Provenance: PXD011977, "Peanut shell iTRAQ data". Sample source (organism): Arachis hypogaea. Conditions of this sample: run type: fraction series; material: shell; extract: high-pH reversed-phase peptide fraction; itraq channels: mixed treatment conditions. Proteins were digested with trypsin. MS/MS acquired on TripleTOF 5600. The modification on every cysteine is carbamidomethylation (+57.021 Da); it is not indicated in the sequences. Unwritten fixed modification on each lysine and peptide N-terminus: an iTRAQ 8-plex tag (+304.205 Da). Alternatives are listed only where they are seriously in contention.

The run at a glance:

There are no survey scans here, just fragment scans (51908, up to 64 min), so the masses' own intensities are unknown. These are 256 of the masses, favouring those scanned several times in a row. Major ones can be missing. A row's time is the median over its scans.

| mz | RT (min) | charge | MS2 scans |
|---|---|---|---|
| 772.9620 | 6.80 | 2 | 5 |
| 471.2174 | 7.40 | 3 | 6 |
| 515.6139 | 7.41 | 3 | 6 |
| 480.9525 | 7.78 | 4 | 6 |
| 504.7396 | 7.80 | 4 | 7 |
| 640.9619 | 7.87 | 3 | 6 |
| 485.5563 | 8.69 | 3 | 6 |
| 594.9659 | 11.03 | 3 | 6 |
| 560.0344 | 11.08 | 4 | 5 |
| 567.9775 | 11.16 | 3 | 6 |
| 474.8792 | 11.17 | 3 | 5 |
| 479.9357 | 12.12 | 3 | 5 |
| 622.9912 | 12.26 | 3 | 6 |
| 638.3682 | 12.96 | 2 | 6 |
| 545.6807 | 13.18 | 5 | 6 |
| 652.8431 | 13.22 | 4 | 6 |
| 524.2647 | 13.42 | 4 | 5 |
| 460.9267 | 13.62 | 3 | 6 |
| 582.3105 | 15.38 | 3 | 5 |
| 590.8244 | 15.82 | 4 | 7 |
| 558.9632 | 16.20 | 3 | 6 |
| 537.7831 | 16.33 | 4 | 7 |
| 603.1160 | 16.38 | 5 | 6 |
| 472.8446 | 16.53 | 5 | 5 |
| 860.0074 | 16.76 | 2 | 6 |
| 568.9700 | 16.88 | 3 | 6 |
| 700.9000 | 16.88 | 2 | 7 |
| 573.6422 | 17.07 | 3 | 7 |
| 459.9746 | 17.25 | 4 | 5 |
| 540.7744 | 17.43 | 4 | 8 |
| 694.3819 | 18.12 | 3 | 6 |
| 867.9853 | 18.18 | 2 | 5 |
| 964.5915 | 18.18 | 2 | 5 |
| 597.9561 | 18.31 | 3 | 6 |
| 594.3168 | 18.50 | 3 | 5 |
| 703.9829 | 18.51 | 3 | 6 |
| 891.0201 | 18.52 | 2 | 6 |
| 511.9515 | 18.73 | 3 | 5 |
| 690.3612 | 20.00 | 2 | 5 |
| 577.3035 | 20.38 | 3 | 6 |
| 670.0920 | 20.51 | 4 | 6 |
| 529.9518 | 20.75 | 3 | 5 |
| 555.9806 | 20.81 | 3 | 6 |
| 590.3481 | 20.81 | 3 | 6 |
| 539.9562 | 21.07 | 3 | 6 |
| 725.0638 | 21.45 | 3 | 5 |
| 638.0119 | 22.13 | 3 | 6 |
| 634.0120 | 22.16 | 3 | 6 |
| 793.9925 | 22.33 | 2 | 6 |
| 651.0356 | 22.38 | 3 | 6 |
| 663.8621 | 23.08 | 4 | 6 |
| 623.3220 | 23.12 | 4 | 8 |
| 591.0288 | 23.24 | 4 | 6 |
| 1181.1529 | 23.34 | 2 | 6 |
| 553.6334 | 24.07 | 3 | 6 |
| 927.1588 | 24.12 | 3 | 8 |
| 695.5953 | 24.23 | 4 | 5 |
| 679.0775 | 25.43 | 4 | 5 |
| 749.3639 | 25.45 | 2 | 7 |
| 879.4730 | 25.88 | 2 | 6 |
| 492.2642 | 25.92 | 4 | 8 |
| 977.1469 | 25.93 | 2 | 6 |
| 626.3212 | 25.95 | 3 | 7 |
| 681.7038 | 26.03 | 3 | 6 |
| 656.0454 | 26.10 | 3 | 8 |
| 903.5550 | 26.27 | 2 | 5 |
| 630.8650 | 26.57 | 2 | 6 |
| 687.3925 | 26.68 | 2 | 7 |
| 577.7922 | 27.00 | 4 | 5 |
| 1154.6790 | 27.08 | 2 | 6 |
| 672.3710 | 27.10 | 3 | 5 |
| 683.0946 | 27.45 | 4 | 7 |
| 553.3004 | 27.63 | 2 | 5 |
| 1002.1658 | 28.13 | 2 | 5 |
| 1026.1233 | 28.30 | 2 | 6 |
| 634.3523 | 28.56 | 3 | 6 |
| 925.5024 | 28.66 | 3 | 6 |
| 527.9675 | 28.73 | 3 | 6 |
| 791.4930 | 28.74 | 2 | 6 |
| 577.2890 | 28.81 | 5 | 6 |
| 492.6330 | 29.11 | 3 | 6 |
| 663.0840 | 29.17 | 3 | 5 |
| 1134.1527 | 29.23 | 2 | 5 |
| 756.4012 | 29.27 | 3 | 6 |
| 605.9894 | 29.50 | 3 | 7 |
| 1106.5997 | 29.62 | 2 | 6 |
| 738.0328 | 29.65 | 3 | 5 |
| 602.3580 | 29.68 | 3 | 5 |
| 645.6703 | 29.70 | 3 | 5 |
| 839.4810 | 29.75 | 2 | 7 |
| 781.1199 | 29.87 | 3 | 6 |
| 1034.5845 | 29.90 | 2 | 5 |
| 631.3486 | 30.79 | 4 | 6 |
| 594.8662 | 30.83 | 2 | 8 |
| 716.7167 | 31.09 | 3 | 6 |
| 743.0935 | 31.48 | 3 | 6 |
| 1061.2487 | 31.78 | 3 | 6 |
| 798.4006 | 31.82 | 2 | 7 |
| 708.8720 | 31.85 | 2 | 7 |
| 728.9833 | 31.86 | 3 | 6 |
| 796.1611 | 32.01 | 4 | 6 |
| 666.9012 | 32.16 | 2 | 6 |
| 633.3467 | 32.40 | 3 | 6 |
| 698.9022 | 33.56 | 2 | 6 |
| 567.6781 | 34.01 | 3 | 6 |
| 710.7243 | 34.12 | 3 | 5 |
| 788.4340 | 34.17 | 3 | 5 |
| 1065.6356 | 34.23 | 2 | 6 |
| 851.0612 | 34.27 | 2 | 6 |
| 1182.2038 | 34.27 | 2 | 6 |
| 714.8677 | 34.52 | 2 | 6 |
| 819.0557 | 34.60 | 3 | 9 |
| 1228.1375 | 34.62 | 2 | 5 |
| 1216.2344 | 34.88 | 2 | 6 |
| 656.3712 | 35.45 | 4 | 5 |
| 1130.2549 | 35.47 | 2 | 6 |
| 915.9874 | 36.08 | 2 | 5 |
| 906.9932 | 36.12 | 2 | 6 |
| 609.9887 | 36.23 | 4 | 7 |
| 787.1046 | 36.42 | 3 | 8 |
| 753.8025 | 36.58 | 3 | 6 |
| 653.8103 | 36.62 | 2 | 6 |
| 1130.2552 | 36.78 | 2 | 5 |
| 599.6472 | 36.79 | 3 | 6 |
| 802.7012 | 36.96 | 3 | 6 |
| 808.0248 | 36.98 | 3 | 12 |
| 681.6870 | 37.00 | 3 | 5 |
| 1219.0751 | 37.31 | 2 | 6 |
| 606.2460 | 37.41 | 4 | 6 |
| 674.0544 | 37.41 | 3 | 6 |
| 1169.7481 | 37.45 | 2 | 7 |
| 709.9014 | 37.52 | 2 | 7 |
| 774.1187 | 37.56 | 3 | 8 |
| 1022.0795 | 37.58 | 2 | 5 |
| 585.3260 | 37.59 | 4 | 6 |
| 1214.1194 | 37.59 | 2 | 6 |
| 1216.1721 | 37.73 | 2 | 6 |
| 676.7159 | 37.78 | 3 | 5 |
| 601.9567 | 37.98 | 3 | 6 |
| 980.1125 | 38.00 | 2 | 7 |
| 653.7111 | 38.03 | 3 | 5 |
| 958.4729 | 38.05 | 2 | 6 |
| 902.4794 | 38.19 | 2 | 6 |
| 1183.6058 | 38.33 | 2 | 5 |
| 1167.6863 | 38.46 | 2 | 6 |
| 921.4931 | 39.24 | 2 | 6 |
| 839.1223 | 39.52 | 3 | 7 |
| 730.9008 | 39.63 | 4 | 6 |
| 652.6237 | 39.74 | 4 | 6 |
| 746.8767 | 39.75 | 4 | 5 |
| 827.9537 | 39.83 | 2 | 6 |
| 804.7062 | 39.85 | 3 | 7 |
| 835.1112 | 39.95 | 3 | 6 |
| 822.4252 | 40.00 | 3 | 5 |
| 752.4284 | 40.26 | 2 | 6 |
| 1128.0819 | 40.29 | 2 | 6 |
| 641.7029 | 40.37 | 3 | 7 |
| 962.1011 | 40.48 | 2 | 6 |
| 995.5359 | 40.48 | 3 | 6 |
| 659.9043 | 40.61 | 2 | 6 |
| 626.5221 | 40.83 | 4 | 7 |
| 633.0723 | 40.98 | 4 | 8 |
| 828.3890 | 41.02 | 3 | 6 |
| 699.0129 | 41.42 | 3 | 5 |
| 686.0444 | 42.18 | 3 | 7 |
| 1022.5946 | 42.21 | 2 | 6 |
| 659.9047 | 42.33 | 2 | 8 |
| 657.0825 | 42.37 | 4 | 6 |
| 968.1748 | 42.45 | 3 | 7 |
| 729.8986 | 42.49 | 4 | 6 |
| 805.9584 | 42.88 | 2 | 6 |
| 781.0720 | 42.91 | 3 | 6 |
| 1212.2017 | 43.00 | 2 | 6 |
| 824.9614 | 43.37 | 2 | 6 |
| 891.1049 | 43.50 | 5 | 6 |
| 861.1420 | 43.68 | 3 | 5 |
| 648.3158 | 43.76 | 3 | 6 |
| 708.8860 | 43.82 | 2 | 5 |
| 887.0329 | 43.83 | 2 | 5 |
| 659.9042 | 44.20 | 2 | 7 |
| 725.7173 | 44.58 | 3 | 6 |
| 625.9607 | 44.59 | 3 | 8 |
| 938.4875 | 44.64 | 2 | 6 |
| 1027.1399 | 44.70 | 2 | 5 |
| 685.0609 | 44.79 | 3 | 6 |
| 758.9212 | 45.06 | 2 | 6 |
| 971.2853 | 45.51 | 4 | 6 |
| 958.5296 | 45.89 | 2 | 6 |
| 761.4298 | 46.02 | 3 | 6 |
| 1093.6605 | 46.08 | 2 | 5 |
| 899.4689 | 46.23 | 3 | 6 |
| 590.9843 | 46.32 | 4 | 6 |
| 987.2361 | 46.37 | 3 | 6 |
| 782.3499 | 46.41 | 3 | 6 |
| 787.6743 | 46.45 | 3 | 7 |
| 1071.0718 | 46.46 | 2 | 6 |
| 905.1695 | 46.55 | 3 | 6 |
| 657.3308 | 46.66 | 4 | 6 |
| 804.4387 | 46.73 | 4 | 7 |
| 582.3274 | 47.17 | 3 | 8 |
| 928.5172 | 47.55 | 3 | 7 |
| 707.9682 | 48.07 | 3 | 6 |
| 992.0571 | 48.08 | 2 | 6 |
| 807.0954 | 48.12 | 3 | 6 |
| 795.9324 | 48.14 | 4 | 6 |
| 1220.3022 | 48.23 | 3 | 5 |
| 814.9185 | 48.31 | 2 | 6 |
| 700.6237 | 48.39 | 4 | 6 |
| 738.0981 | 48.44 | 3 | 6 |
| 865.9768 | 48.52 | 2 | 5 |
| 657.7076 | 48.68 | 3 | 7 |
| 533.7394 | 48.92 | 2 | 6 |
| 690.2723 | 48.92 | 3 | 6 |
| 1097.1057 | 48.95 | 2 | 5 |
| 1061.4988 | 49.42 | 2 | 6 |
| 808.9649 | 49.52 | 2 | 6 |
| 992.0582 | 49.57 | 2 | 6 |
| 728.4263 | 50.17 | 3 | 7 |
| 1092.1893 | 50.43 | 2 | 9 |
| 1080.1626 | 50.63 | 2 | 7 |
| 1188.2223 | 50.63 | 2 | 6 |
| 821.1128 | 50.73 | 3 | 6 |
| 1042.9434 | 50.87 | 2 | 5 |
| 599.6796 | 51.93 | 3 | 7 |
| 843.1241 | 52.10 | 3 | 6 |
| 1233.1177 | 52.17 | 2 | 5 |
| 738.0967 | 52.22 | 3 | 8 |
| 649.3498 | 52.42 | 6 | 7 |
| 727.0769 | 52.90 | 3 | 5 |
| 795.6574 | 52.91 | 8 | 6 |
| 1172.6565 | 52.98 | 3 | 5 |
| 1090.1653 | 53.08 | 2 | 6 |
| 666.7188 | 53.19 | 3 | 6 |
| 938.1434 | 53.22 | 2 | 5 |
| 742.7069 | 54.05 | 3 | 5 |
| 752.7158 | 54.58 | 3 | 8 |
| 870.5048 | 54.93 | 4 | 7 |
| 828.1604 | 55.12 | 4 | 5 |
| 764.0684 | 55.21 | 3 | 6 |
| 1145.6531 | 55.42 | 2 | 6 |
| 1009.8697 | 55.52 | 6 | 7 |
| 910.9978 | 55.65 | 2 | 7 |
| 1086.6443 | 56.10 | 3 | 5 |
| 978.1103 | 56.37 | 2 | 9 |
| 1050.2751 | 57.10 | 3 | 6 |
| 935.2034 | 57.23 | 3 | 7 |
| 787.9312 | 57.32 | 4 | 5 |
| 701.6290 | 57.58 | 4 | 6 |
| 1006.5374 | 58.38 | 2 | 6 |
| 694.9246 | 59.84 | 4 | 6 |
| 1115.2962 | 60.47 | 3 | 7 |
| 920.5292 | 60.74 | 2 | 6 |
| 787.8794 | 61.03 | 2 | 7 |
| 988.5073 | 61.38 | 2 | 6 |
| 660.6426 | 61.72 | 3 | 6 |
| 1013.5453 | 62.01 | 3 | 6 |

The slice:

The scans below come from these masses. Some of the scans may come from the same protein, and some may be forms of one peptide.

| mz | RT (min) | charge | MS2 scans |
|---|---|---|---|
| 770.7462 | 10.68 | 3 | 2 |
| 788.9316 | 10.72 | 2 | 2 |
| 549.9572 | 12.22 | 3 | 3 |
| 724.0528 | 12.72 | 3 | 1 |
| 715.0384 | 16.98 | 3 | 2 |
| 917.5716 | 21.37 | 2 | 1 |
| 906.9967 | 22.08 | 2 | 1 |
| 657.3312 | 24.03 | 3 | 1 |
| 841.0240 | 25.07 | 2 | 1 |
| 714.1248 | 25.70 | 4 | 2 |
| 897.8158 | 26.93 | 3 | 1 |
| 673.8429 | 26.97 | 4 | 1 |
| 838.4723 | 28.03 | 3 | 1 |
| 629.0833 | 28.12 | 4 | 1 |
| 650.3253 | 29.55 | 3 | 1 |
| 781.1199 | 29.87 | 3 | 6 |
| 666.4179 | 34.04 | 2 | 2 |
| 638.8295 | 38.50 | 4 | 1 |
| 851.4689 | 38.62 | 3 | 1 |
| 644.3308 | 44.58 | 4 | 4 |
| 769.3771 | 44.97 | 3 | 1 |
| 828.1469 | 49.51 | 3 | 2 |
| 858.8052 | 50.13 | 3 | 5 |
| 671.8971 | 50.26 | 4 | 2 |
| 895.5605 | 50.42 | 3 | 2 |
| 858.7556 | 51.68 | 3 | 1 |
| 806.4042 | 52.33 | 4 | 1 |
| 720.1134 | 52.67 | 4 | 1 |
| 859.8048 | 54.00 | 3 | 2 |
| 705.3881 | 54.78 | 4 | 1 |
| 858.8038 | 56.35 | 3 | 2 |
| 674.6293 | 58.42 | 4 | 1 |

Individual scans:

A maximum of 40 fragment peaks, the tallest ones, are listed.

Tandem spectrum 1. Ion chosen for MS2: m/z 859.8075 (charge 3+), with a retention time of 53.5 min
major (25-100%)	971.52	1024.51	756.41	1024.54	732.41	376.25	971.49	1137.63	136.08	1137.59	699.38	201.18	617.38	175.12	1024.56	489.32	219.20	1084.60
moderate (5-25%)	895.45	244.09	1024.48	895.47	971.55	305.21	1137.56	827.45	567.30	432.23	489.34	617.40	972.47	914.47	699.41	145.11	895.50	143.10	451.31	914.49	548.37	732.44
Match: ALQDYELLDQIGSAGPGLAWR, 99%
From: Protein kinase domain-containing protein (Ahy_A10g047996, A0A445B3Z7)
Ion assignments:
Imm-Y	136.08
y(1)	175.12
QD internal	244.09
intact tag	305.21
b(1)	376.25
y(3)	432.23
b(2)	489.34
b(3)	617.40
y(6)	699.38
b(4)	732.41
y(7)	756.41
y(8)	827.45
b(5)	895.47
y(17)-H2O++	914.47
y(9)	914.49
y(10)	971.52
y(18)-NH3++	972.47
b(6)	1024.54
y(11)	1084.60
b(7)	1137.63

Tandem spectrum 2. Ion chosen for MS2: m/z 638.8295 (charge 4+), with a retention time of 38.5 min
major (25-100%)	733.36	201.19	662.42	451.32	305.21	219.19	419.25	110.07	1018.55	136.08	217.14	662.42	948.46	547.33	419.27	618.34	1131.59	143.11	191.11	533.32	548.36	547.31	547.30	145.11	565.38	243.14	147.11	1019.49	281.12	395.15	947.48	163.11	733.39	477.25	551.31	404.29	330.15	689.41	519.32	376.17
Match: NQADVDAIMLEIDGTPNK, 90%
From: phosphopyruvate hydratase (Ahy_B10g105156, A0A444X7E6)
Ion assignments:
intact tag	305.21
y(1)	451.32
a(2)	519.32
b(2)	547.31
y(3)	662.42
b(4)	733.39
b(6)	947.48
b(8)	1131.59

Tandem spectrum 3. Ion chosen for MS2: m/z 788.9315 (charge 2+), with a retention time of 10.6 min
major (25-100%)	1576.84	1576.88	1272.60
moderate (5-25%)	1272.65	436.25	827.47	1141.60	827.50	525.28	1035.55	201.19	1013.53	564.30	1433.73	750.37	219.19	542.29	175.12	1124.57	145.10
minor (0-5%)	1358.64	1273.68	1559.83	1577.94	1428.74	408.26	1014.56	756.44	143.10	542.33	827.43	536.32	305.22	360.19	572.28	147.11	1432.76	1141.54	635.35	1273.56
Match: MQADATLPAAQR, 99%
From: Mitochondrial dicarboxylate/tricarboxylate transporter DTC (Ahy_B10g106520, A0A444XBQ4)
Ion assignments:
y(1)	175.12
a(1)	408.26
b(1)	436.25
y(5)-NH3	525.28
a(2)	536.32
b(2)	564.30
b(3)	635.35
b(4)	750.37
y(7)	756.44
y(8)	827.47
y(10)	1013.53
b(7)	1035.55
y(11)-NH3	1124.57
y(11)	1141.60
precursor	1576.84

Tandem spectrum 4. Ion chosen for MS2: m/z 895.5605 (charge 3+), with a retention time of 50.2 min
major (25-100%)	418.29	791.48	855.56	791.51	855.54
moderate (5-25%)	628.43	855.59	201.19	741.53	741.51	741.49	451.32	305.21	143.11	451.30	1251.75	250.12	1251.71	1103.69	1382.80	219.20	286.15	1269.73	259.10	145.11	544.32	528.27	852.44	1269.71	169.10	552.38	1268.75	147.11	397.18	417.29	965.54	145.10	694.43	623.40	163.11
Match: IPIINPSTELIIGDIPAATK, 99%
From: aminobutyraldehyde dehydrogenase (Ahy_B05g076147, A0A444Z2N9)
Ion assignments:
b(1)	418.29
y(1)	451.32
y(3)	623.40
b(3)	628.43
y(4)	694.43
b(4)	741.51
y(5)	791.51
b(5)	855.56
b(9)-H2O	1251.71
b(9)	1269.73
b(10)	1382.80

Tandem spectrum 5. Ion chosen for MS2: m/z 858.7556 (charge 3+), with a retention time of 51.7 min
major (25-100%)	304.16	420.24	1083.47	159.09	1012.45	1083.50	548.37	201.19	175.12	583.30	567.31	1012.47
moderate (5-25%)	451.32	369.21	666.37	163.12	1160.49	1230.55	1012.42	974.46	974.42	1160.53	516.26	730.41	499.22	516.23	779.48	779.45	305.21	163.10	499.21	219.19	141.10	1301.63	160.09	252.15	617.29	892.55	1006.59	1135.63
Match: DYGQEDAFALWDELTPDER, 99%
From: UDP-N-acetylglucosamine diphosphorylase (Ahy_A03g010383, A0A445DM35)
Ion assignments:
Imm-W	159.09
y(1)	175.12
y(2)	304.16
b(1)	420.24
y(4)-NH3	499.22
b(2)	583.30
y(5)	617.29
y(8)	974.46
b(6)	1012.45
b(7)	1083.50
y(9)	1160.53
b(8)	1230.55

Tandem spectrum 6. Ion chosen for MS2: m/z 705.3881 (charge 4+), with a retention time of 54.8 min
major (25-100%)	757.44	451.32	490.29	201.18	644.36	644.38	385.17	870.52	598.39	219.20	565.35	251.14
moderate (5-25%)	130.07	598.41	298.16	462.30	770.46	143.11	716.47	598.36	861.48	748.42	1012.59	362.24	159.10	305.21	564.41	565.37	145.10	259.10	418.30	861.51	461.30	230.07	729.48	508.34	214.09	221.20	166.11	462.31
Match: GQPGLLQFGSSTSEILETAFK, 90%
From: FAM50A/XAP5 C-terminal domain-containing protein (Ahy_B06g080361, A0A444YHW1)
Ion assignments:
b(1)	362.24
y(1)	451.32
a(2)	462.30
b(2)	490.29
y(2)	598.39
b(4)	644.36
b(5)	757.44
y(4)	770.46
b(6)	870.52
y(6)	1012.59

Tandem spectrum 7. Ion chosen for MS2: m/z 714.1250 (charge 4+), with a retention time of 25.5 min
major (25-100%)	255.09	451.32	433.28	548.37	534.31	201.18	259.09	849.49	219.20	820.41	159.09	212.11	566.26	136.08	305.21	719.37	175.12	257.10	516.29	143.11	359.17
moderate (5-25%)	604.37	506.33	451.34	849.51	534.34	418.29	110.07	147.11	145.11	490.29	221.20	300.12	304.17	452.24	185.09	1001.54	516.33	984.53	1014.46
Match: QTPPQQDLGYDPNFVPDSVK, 90%
From: Eukaryotic translation initiation factor 3 subunit L (Ahy_A10g048141, A0A444X6U8)
Ion assignments:
Imm-Y	136.08
intact tag	305.21
b(1)	433.28
y(1)	451.32
a(2)	506.33
b(2)	534.31
y(5)	849.51
b(6)	984.53

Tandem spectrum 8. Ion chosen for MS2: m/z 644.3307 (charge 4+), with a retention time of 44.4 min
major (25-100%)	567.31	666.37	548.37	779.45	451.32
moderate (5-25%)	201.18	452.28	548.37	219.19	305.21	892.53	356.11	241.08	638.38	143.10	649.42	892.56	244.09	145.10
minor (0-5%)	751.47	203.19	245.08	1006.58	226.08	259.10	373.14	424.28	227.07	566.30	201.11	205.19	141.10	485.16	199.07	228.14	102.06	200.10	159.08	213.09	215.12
Match: FDVLLNEEEDAQFATPK, 99%
From: Tyrosinase copper-binding domain-containing protein (Ahy_A03g011634, A0A445DRA1)
Ion assignments:
AQ internal	200.10
ED-H2O internal	227.07
ED internal	245.08
intact tag	305.21
NEE internal	373.14
a(1)	424.28
y(1)	451.32
b(1)	452.28
y(2)	548.37
b(2)	567.31
a(3)	638.38
y(3)	649.42
b(3)	666.37
a(4)	751.47
b(4)	779.45
b(6)	1006.58

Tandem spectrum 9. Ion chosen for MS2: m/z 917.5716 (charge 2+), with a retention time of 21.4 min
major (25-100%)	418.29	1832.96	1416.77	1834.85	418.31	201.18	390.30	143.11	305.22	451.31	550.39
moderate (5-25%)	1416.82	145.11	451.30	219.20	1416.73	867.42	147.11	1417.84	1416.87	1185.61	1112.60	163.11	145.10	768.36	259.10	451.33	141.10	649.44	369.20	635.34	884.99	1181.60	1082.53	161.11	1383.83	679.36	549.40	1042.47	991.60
Match: IPVNDDNLVVK, 99%
From: Alpha-mannosidase (Ahy_A01g003960, A0A445EUB7)
Ion assignments:
a(1)	390.30
b(1)	418.29
y(1)	451.31
y(2)	550.39
y(3)	649.44
y(6)	991.60
b(8)	1185.61
y(10)	1416.82

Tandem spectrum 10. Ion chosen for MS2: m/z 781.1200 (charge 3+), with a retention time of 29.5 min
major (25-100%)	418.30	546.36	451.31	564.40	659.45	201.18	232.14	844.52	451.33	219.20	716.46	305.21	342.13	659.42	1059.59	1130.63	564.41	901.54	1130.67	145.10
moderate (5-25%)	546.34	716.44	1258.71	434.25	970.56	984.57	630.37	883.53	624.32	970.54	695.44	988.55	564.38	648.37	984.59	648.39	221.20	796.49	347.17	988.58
Match: IQLGQGSAAQVTSTMLK, 99%
From: Mitochondrial dicarboxylate/tricarboxylate transporter DTC (Ahy_B10g106520, A0A444XBQ4)
Ion assignments:
intact tag	305.21
b(1)	418.30
y(1)	451.31
b(2)	546.36
y(2)	564.40
b(3)	659.45
y(3)	695.44
b(4)	716.46
y(4)	796.49
b(5)	844.52
y(5)	883.53
b(6)	901.54
b(7)-H2O	970.56
y(6)	984.57
b(7)	988.58
b(8)	1059.59
b(9)	1130.63
b(10)	1258.71

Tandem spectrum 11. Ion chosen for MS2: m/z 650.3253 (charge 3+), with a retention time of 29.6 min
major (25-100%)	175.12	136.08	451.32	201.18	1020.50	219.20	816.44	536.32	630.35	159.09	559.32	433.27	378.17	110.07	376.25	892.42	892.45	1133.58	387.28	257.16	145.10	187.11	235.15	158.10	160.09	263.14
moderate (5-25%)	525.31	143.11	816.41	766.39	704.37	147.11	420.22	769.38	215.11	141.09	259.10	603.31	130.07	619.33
Match: AGTGGDEAGIWAGDLVR, 99%
From: Prokaryotic-type class I peptide chain release factors domain-containing protein (Ahy_B06g080516, A0A444YIB1)
Ion assignments:
y(1)-NH3	158.10
Imm-W	159.09
y(1)	175.12
y(2)-NH3	257.16
b(1)	376.25
b(2)	433.27
y(5)	559.32
y(6)	630.35
y(7)	816.44
b(7)	892.45
b(9)	1020.50
b(10)	1133.58

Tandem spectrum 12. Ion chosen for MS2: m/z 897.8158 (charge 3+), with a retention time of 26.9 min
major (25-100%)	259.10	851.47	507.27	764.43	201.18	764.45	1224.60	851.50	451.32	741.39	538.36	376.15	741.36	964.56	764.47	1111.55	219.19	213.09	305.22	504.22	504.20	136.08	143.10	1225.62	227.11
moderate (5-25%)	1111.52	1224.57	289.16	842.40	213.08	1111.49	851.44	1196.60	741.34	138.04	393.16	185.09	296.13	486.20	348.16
Match: SDFSPESGLPDYQISPESK, 99%
From: Nuclear pore complex protein NUP35 (Ahy_A02g004963, A0A445E5I6)
Ion assignments:
PDY internal	376.15
y(1)	451.32
b(2)	507.27
y(2)	538.36
b(4)	741.36
y(4)	764.45
y(5)	851.47
y(6)	964.56
b(8)	1111.52
a(9)	1196.60
b(9)	1224.60

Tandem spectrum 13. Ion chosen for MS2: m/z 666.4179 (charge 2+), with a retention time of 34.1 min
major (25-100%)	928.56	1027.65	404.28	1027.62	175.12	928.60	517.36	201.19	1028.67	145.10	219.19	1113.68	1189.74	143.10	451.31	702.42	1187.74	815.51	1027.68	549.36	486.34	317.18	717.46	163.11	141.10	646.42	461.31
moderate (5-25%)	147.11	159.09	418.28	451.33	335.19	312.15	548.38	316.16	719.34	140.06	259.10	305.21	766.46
Match: VLISEVLVR, 99%
From: Outer envelope protein 80, chloroplastic (Ahy_B07g087615, A0A444YCL4)
Ion assignments:
y(1)	175.12
b(1)	404.28
y(4)	486.34
b(2)	517.36
y(6)	702.42
y(7)	815.51

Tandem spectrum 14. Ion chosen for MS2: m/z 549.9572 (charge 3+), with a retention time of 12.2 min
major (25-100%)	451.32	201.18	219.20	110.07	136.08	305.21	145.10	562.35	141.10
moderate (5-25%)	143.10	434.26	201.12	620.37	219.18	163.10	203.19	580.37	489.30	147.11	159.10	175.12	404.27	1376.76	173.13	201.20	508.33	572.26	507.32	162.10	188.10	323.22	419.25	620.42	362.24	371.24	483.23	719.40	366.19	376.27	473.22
Match: unassigned

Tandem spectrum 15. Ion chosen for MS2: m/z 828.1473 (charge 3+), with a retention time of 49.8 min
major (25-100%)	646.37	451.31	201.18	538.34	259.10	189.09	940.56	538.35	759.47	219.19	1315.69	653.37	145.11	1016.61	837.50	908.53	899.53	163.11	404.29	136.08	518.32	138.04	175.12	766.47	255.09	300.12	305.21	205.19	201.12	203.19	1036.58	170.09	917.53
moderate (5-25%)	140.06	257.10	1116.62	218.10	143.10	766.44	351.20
Match: VNQIGTVTESIQAALDSK, 99%
From: phosphopyruvate hydratase (Ahy_B10g105156, A0A444X7E6)
Ion assignments:
intact tag	305.21
b(2)	518.32
y(2)	538.35
b(3)	646.37
y(3)	653.37
b(4)	759.47
y(4)	766.47
y(5)	837.50
b(6)-H2O	899.53
y(6)	908.53
b(6)	917.53
b(7)	1016.61
y(7)	1036.58
b(10)-H2O	1315.69

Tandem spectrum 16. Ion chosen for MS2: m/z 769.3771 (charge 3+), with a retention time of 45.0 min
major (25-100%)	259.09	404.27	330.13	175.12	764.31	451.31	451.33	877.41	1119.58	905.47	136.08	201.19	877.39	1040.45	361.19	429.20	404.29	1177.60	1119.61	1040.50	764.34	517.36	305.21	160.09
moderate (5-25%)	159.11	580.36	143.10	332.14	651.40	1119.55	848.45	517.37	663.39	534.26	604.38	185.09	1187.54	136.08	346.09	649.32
Match: VISN(+0.98)ADVDFYIDDDMIR, 95%
From: Eukaryotic translation initiation factor 3 subunit L (Ahy_A10g048141, A0A444X6U8)
Ion assignments:
Imm-Y	136.08
y(1)	175.12
intact tag	305.21
DVD internal	330.13
b(1)	404.27
b(2)	517.36
y(4)	534.26
b(3)	604.38
y(6)	764.31
y(7)	877.41
b(6)	905.47
y(8)	1040.45
b(8)	1119.58
y(9)	1187.54

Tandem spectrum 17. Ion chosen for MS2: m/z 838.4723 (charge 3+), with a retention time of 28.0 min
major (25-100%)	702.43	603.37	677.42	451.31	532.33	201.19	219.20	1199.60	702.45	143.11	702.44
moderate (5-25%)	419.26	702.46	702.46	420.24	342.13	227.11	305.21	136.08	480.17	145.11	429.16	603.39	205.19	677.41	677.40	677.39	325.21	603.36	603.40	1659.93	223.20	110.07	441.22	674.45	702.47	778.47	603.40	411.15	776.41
Match: NLAVPEDSSLLYETPEK, 90%
From: Protein NRT1/ PTR FAMILY 8.3 (Ahy_B03g061979, A0A444ZSS3)
Ion assignments:
Imm-Y	136.08
PED internal	342.13
y(1)	451.31
b(2)	532.33
b(3)	603.37
a(4)	674.45
y(3)	677.42
b(4)	702.44
y(4)	778.47
b(9)-H2O	1199.60

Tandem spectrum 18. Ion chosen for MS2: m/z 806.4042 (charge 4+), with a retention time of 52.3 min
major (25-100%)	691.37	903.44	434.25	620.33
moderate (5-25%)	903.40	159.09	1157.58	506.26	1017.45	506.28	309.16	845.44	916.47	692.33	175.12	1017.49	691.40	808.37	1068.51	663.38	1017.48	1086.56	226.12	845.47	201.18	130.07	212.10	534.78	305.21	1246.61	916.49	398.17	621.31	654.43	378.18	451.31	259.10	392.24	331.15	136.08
Match: EWAPGATSAALIGDFNNWNPNADVMTR, 90%
From: 1,4-alpha-glucan-branching enzyme 1, chloroplastic/amyloplastic (Ahy_A06g028110, A0A445CQC8)
Ion assignments:
Imm-W	159.09
y(1)	175.12
NP internal	212.10
APG internal	226.12
PNAD internal	398.17
b(1)	434.25
y(4)	506.28
b(2)	620.33
y(5)	621.31
a(3)	663.38
b(3)	691.37
b(5)	845.44
y(8)	903.44
b(6)	916.49
y(9)	1017.48
b(8)-H2O	1086.56
b(9)-H2O	1157.58

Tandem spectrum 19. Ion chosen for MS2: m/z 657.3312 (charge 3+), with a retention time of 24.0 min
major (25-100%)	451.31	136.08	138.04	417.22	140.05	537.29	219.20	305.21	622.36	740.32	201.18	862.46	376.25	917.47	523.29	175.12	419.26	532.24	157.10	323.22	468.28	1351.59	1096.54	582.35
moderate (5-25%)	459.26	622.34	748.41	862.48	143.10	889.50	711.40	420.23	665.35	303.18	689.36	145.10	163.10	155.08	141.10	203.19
Match: NSLENYAYEMK, 99%
From: RNase H type-1 domain-containing protein (Ahy_B10g100557, A0A444WX62)
Ion assignments:
Imm-Y	136.08
intact tag	305.21
b(1)	419.26
y(1)	451.31
y(3)	711.40
b(4)	748.41
b(5)	862.46
b(7)	1096.54

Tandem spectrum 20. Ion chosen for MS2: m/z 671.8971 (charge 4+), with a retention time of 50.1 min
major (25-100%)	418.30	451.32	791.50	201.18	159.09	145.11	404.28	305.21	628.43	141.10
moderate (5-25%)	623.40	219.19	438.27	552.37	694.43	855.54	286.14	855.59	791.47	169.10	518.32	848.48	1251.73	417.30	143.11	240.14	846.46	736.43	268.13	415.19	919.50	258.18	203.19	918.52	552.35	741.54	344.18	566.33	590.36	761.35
Same neutral mass as scan 4, at another charge and at about the same time. Recurring here: that scan's b(1), b(3), y(1), y(3), y(4) and y(5).
Match: IPIINPSTELIIGDIPAATK, 90%
From: aminobutyraldehyde dehydrogenase (Ahy_B05g076147, A0A444Z2N9)
Ion assignments:
PST internal	286.14
intact tag	305.21
TEL internal	344.18
PSTE internal	415.19
b(1)	418.30
PIIN internal	438.27
y(1)	451.32
y(2)	552.37
y(3)	623.40
b(3)	628.43
y(4)	694.43
y(5)	791.50
b(9)-H2O	1251.73

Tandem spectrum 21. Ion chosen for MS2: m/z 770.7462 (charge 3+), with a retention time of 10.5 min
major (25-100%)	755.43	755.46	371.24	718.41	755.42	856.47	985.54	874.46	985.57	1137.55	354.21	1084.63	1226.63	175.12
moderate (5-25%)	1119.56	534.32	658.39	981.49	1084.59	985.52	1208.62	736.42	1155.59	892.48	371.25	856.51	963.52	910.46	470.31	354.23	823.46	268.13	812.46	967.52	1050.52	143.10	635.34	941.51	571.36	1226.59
Match: TQTTSSASSAVETPSTVPVR, 99%
From: Protein kinase domain-containing protein (Ahy_A09g043944, A0A445BJA7)
Ion assignments:
y(1)	175.12
y(3)-NH3	354.21
y(3)	371.24
y(4)	470.31
b(2)	534.32
y(5)	571.36
y(6)	658.39
b(4)-H2O	718.41
b(4)	736.42
y(7)	755.43
b(5)	823.46
y(8)	856.51
b(6)-H2O	892.48
b(6)	910.46
b(7)-H2O	963.52
y(9)-H2O	967.52
y(9)	985.54
b(8)-H2O	1050.52
y(10)	1084.59
b(9)-H2O	1137.55
b(9)	1155.59
b(10)-H2O	1208.62
b(10)	1226.63

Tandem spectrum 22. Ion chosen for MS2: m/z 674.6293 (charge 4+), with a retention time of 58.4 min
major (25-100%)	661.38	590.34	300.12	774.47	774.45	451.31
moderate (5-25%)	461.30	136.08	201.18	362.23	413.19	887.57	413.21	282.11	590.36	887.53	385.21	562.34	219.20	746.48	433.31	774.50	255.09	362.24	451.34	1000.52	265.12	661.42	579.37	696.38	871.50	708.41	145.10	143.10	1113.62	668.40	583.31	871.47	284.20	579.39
Match: GVEALIPSDLLGLIEYEQK, 99%
From: malate dehydrogenase (Ahy_A10g051204, A0A445BC02)
Ion assignments:
Imm-Y	136.08
b(1)	362.23
a(2)	433.31
y(1)	451.31
b(2)	461.30
a(3)	562.34
y(2)	579.37
PSDLLG internal	583.31
b(3)	590.34
b(4)	661.38
y(3)	708.41
b(5)	774.47
y(4)	871.47
b(6)	887.57
y(5)	1000.52
y(6)	1113.62

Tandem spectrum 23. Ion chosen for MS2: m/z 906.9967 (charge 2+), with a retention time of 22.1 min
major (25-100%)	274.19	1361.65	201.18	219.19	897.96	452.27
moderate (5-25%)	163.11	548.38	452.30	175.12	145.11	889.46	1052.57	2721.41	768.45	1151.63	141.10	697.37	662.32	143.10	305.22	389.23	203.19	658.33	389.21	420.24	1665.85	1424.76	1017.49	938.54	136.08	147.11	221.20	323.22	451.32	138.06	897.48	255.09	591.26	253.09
Match: FGSTVQQVASDDVR, 99%
From: SAC domain-containing protein (Ahy_Scaffold1g107201, A0A444WUZ4)
Ion assignments:
y(1)	175.12
y(2)	274.19
y(3)	389.21
b(1)	452.27
y(5)	591.26
b(4)	697.37
precursor-H2O++	897.96
y(9)	1017.49
b(7)	1052.57
b(8)	1151.63
y(13)	1361.65

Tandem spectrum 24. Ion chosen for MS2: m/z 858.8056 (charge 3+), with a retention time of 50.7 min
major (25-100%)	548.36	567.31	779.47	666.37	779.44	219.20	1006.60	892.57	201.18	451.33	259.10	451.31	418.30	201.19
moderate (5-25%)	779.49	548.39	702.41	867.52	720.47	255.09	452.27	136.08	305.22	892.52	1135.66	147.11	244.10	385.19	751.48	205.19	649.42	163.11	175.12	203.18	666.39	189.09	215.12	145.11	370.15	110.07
The same neutral mass as scan 8, at another charge, but 6 min later. Shared peaks include scan 8's b(1), b(2), b(3), b(4), b(6), y(1), y(2) and y(3).
Match: FDVLLNEEEDAQFATPK, 99%
From: Tyrosinase copper-binding domain-containing protein (Ahy_A03g011634, A0A445DRA1)
Ion assignments:
y(1)	451.33
b(1)	452.27
y(2)	548.36
b(2)	567.31
y(3)	649.42
b(3)	666.37
b(4)	779.47
y(5)	867.52
b(6)	1006.60

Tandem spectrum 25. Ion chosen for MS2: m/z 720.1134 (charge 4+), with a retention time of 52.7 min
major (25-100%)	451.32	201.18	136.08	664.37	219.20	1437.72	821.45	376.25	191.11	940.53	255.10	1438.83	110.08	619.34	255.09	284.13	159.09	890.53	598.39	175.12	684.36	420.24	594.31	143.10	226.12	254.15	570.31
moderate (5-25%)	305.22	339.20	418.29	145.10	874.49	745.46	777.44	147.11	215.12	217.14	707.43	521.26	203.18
Match: AM(+15.99)ALNMGMLASYDQSVEFFK, 85%
From: Mitochondrial dicarboxylate/tricarboxylate transporter DTC (Ahy_B10g106520, A0A444XBQ4)
Ion assignments:
Imm-Y	136.08
b(1)	376.25
y(1)	451.32
y(2)	598.39
y(3)	745.46
b(5)	821.45
y(4)	874.49

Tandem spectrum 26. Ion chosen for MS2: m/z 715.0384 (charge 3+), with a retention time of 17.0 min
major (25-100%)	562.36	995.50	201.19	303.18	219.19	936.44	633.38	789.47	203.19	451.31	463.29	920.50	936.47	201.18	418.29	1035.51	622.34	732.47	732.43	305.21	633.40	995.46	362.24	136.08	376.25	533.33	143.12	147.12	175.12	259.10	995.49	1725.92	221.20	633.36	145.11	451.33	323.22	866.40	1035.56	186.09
Match: STESTQGLVAANYVDQR, 90%
From: GPI transamidase component PIG-T (Ahy_B09g095703, A0A444XFQ6)
Ion assignments:
Imm-Y	136.08
y(1)	175.12
y(2)	303.18
b(3)	622.34
y(8)	936.47
b(7)	995.50
y(9)	1035.51
b(14)	1725.92

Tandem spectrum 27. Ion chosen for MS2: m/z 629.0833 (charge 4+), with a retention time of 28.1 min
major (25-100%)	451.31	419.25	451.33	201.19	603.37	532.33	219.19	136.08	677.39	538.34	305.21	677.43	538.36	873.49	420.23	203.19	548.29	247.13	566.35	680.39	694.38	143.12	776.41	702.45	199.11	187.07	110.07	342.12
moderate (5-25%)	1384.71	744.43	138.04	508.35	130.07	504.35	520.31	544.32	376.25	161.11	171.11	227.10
Same neutral mass as scan 17, in a different charge state and at about the same time. Recurring here: scan 17's b(2), b(3), b(4) and y(1).
Match: NLAVPEDSSLLYETPEK, 90%
From: Protein NRT1/ PTR FAMILY 8.3 (Ahy_B03g061979, A0A444ZSS3)
Ion assignments:
Imm-Y	136.08
PED internal	342.12
b(1)	419.25
y(1)	451.31
a(2)	504.35
b(2)	532.33
b(3)	603.37
y(3)	677.39
b(4)	702.45

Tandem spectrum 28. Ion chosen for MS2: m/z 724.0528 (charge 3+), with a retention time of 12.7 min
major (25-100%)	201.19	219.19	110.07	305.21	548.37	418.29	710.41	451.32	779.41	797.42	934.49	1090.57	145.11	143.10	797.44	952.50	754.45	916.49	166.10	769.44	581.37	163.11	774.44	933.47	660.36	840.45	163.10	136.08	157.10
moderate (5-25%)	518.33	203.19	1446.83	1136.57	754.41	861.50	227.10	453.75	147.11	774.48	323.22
Match: IYESHVGMSSPEPK selected as M+1, 99%
From: 1,4-alpha-glucan-branching enzyme 1, chloroplastic/amyloplastic (Ahy_A06g028110, A0A445CQC8)
Ion assignments:
Imm-Y	136.08
intact tag	305.21
b(1)	418.29
y(1)	451.32
y(2)	548.37
b(3)	710.41
a(4)	769.44
y(4)	774.48
b(4)-H2O	779.41
b(4)	797.44
y(5)	861.50
b(5)-H2O	916.49
b(5)	934.49
b(7)	1090.57
y(8)	1136.57

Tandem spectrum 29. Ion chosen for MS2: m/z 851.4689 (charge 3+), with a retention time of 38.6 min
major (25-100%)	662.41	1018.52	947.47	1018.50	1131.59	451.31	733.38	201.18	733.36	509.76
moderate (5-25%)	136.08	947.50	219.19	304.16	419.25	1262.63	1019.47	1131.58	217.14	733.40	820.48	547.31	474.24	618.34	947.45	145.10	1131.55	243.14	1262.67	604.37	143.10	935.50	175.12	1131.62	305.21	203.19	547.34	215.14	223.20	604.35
Same neutral mass as scan 2, in a different charge state and at about the same time. Shared peaks include that scan's b(2), b(4), b(6), b(8), y(1) and y(3).
Match: NQADVDAIMLEIDGTPNK, 99%
From: phosphopyruvate hydratase (Ahy_B10g105156, A0A444X7E6)
Ion assignments:
intact tag	305.21
b(1)	419.25
y(1)	451.31
b(2)	547.31
y(3)	662.41
b(4)	733.38
y(5)	820.48
y(6)	935.50
b(6)	947.47
b(8)	1131.59
b(9)	1262.63

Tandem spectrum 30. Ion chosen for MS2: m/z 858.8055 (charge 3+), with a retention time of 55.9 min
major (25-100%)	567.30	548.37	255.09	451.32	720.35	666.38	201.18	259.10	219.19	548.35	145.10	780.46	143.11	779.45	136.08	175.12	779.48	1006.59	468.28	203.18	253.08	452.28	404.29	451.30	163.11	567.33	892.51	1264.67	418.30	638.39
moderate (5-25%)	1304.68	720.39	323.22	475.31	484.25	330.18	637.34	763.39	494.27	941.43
The same precursor as scan 24, but 5 min later. Recurring here: scan 24's b(1), b(2), b(3), b(6), y(1) and y(2).
Match: FDVLLNEEEDAQFATPK, 99%
From: Tyrosinase copper-binding domain-containing protein (Ahy_A03g011634, A0A445DRA1)
Ion assignments:
y(1)	451.32
b(1)	452.28
y(2)	548.37
b(2)	567.30
a(3)	638.39
b(3)	666.38
b(4)	779.45
b(6)	1006.59
b(8)	1264.67

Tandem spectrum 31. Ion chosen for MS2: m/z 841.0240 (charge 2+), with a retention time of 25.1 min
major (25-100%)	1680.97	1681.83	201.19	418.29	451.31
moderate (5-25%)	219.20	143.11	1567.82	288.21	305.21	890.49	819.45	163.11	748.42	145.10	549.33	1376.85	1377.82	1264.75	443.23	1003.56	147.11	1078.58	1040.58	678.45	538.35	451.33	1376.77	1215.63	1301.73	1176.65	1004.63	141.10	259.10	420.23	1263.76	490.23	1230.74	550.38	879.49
Match: IMQAAALQVK, 99%
From: aminobutyraldehyde dehydrogenase (Ahy_B05g076147, A0A444Z2N9)
Ion assignments:
intact tag	305.21
b(1)	418.29
y(1)	451.31
b(2)	549.33
y(2)	550.38
y(3)	678.45
b(4)	748.42
b(5)	819.45
b(6)	890.49
y(7)	1004.63
b(9)	1230.74
y(9)	1263.76

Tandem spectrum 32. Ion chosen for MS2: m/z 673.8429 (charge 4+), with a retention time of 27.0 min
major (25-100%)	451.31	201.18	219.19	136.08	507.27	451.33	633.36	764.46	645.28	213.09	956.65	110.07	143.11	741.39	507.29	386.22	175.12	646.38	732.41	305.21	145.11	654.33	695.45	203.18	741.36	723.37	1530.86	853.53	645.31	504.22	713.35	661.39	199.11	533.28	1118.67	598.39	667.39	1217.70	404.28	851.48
Match: SDFSPESGLPDYQISPESK selected as M+1, 75% or SDFSPESGLPDYQ(+0.98)ISPESK, 15%
A deamidated peptide is hard to tell from a heavier isotope of the unmodified one.
From: Nuclear pore complex protein NUP35 (Ahy_A02g004963, A0A445E5I6)
Ion assignments under the best match:
intact tag	305.21
y(1)	451.31
b(2)	507.27
b(3)	654.33
y(3)	667.39
b(4)-H2O	723.37
b(4)	741.36
y(4)	764.46
y(5)	851.48

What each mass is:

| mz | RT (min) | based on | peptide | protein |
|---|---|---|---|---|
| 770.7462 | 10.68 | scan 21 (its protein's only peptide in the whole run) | TQTTSSASSAVETPSTVPVR | Protein kinase domain-containing protein (A0A445BJA7) (rests on one peptide) |
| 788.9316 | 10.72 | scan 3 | MQADATLPAAQR | Mitochondrial dicarboxylate/tricarboxylate transporter DTC (A0A444XBQ4) |
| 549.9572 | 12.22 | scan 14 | unknown | - |
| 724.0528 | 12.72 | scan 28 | IYESHVGMSSPEPK selected as M+1 | 1,4-alpha-glucan-branching enzyme 1, chloroplastic/amyloplastic (A0A445CQC8) |
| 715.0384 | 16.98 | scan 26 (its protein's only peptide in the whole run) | STESTQGLVAANYVDQR | GPI transamidase component PIG-T (A0A444XFQ6) (rests on one peptide) |
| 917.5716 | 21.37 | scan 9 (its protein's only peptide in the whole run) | IPVNDDNLVVK | Alpha-mannosidase (A0A445EUB7) (rests on one peptide) |
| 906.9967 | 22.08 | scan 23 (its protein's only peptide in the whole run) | FGSTVQQVASDDVR | SAC domain-containing protein (A0A444WUZ4) (rests on one peptide) |
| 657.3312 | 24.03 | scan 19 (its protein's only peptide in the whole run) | NSLENYAYEMK | RNase H type-1 domain-containing protein (A0A444WX62) (rests on one peptide) |
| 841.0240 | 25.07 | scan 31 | IMQAAALQVK | aminobutyraldehyde dehydrogenase (A0A444Z2N9) |
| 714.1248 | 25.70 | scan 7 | QTPPQQDLGYDPNFVPDSVK | Eukaryotic translation initiation factor 3 subunit L (A0A444X6U8) |
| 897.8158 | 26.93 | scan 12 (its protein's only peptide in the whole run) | SDFSPESGLPDYQISPESK | Nuclear pore complex protein NUP35 (A0A445E5I6) (rests on one peptide) |
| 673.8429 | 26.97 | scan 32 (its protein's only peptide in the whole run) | SDFSPESGLPDYQISPESK selected as M+1 (uncertain) | Nuclear pore complex protein NUP35 (A0A445E5I6) (rests on one peptide) |
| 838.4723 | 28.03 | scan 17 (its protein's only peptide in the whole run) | NLAVPEDSSLLYETPEK | Protein NRT1/ PTR FAMILY 8.3 (A0A444ZSS3) (rests on one peptide) |
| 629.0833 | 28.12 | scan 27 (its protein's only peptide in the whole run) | NLAVPEDSSLLYETPEK | Protein NRT1/ PTR FAMILY 8.3 (A0A444ZSS3) (rests on one peptide) |
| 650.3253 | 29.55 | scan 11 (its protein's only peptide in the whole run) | AGTGGDEAGIWAGDLVR | Prokaryotic-type class I peptide chain release factors domain-containing protein (A0A444YIB1) (rests on one peptide) |
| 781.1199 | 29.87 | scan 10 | IQLGQGSAAQVTSTMLK | Mitochondrial dicarboxylate/tricarboxylate transporter DTC (A0A444XBQ4) |
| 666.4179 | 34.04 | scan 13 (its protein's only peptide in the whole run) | VLISEVLVR | Outer envelope protein 80, chloroplastic (A0A444YCL4) (rests on one peptide) |
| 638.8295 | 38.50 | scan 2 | NQADVDAIMLEIDGTPNK | phosphopyruvate hydratase (A0A444X7E6) |
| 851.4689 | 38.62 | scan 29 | NQADVDAIMLEIDGTPNK | phosphopyruvate hydratase (A0A444X7E6) |
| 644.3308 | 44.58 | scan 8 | FDVLLNEEEDAQFATPK | Tyrosinase copper-binding domain-containing protein (A0A445DRA1) |
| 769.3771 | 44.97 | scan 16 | VISN(+0.98)ADVDFYIDDDMIR | Eukaryotic translation initiation factor 3 subunit L (A0A444X6U8) |
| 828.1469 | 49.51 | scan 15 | VNQIGTVTESIQAALDSK | phosphopyruvate hydratase (A0A444X7E6) |
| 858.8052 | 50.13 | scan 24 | FDVLLNEEEDAQFATPK | Tyrosinase copper-binding domain-containing protein (A0A445DRA1) |
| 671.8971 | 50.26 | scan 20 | IPIINPSTELIIGDIPAATK | aminobutyraldehyde dehydrogenase (A0A444Z2N9) |
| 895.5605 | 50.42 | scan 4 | IPIINPSTELIIGDIPAATK | aminobutyraldehyde dehydrogenase (A0A444Z2N9) |
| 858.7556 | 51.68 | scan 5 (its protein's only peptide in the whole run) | DYGQEDAFALWDELTPDER | UDP-N-acetylglucosamine diphosphorylase (A0A445DM35) (rests on one peptide) |
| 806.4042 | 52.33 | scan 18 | EWAPGATSAALIGDFNNWNPNADVMTR | 1,4-alpha-glucan-branching enzyme 1, chloroplastic/amyloplastic (A0A445CQC8) |
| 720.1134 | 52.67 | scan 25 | AM(+15.99)ALNMGMLASYDQSVEFFK | Mitochondrial dicarboxylate/tricarboxylate transporter DTC (A0A444XBQ4) |
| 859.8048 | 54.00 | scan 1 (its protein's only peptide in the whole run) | ALQDYELLDQIGSAGPGLAWR | Protein kinase domain-containing protein (A0A445B3Z7) (rests on one peptide) |
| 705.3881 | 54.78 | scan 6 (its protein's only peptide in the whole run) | GQPGLLQFGSSTSEILETAFK | FAM50A/XAP5 C-terminal domain-containing protein (A0A444YHW1) (rests on one peptide) |
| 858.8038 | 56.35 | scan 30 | FDVLLNEEEDAQFATPK | Tyrosinase copper-binding domain-containing protein (A0A445DRA1) |
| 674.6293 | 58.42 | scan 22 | GVEALIPSDLLGLIEYEQK | malate dehydrogenase (A0A445BC02) |

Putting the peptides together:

- Scans 2, 15 and 29: 2 peptides of phosphopyruvate hydratase (Ahy_B10g105156, A0A444X7E6). These scans cover residues 144-161 and 404-421 of its 490 residues.
- Scans 3, 10 and 25: 3 peptides of Mitochondrial dicarboxylate/tricarboxylate transporter DTC (Ahy_B10g106520, A0A444XBQ4). These scans cover residues 46-62, 137-148 and 181-200 of its 302 residues.
- Scans 4, 20 and 31: 2 peptides of aminobutyraldehyde dehydrogenase (Ahy_B05g076147, A0A444Z2N9). These scans cover residues 25-44 and 246-255 of its 503 residues.
- Scans 7 and 16: 2 peptides of Eukaryotic translation initiation factor 3 subunit L (Ahy_A10g048141, A0A444X6U8). These scans cover residues 19-38 and 474-490 of its 524 residues.
- Scans 18 and 28: 2 peptides of 1,4-alpha-glucan-branching enzyme 1, chloroplastic/amyloplastic (Ahy_A06g028110, A0A445CQC8). These scans cover residues 227-253 and 337-350 of its 896 residues.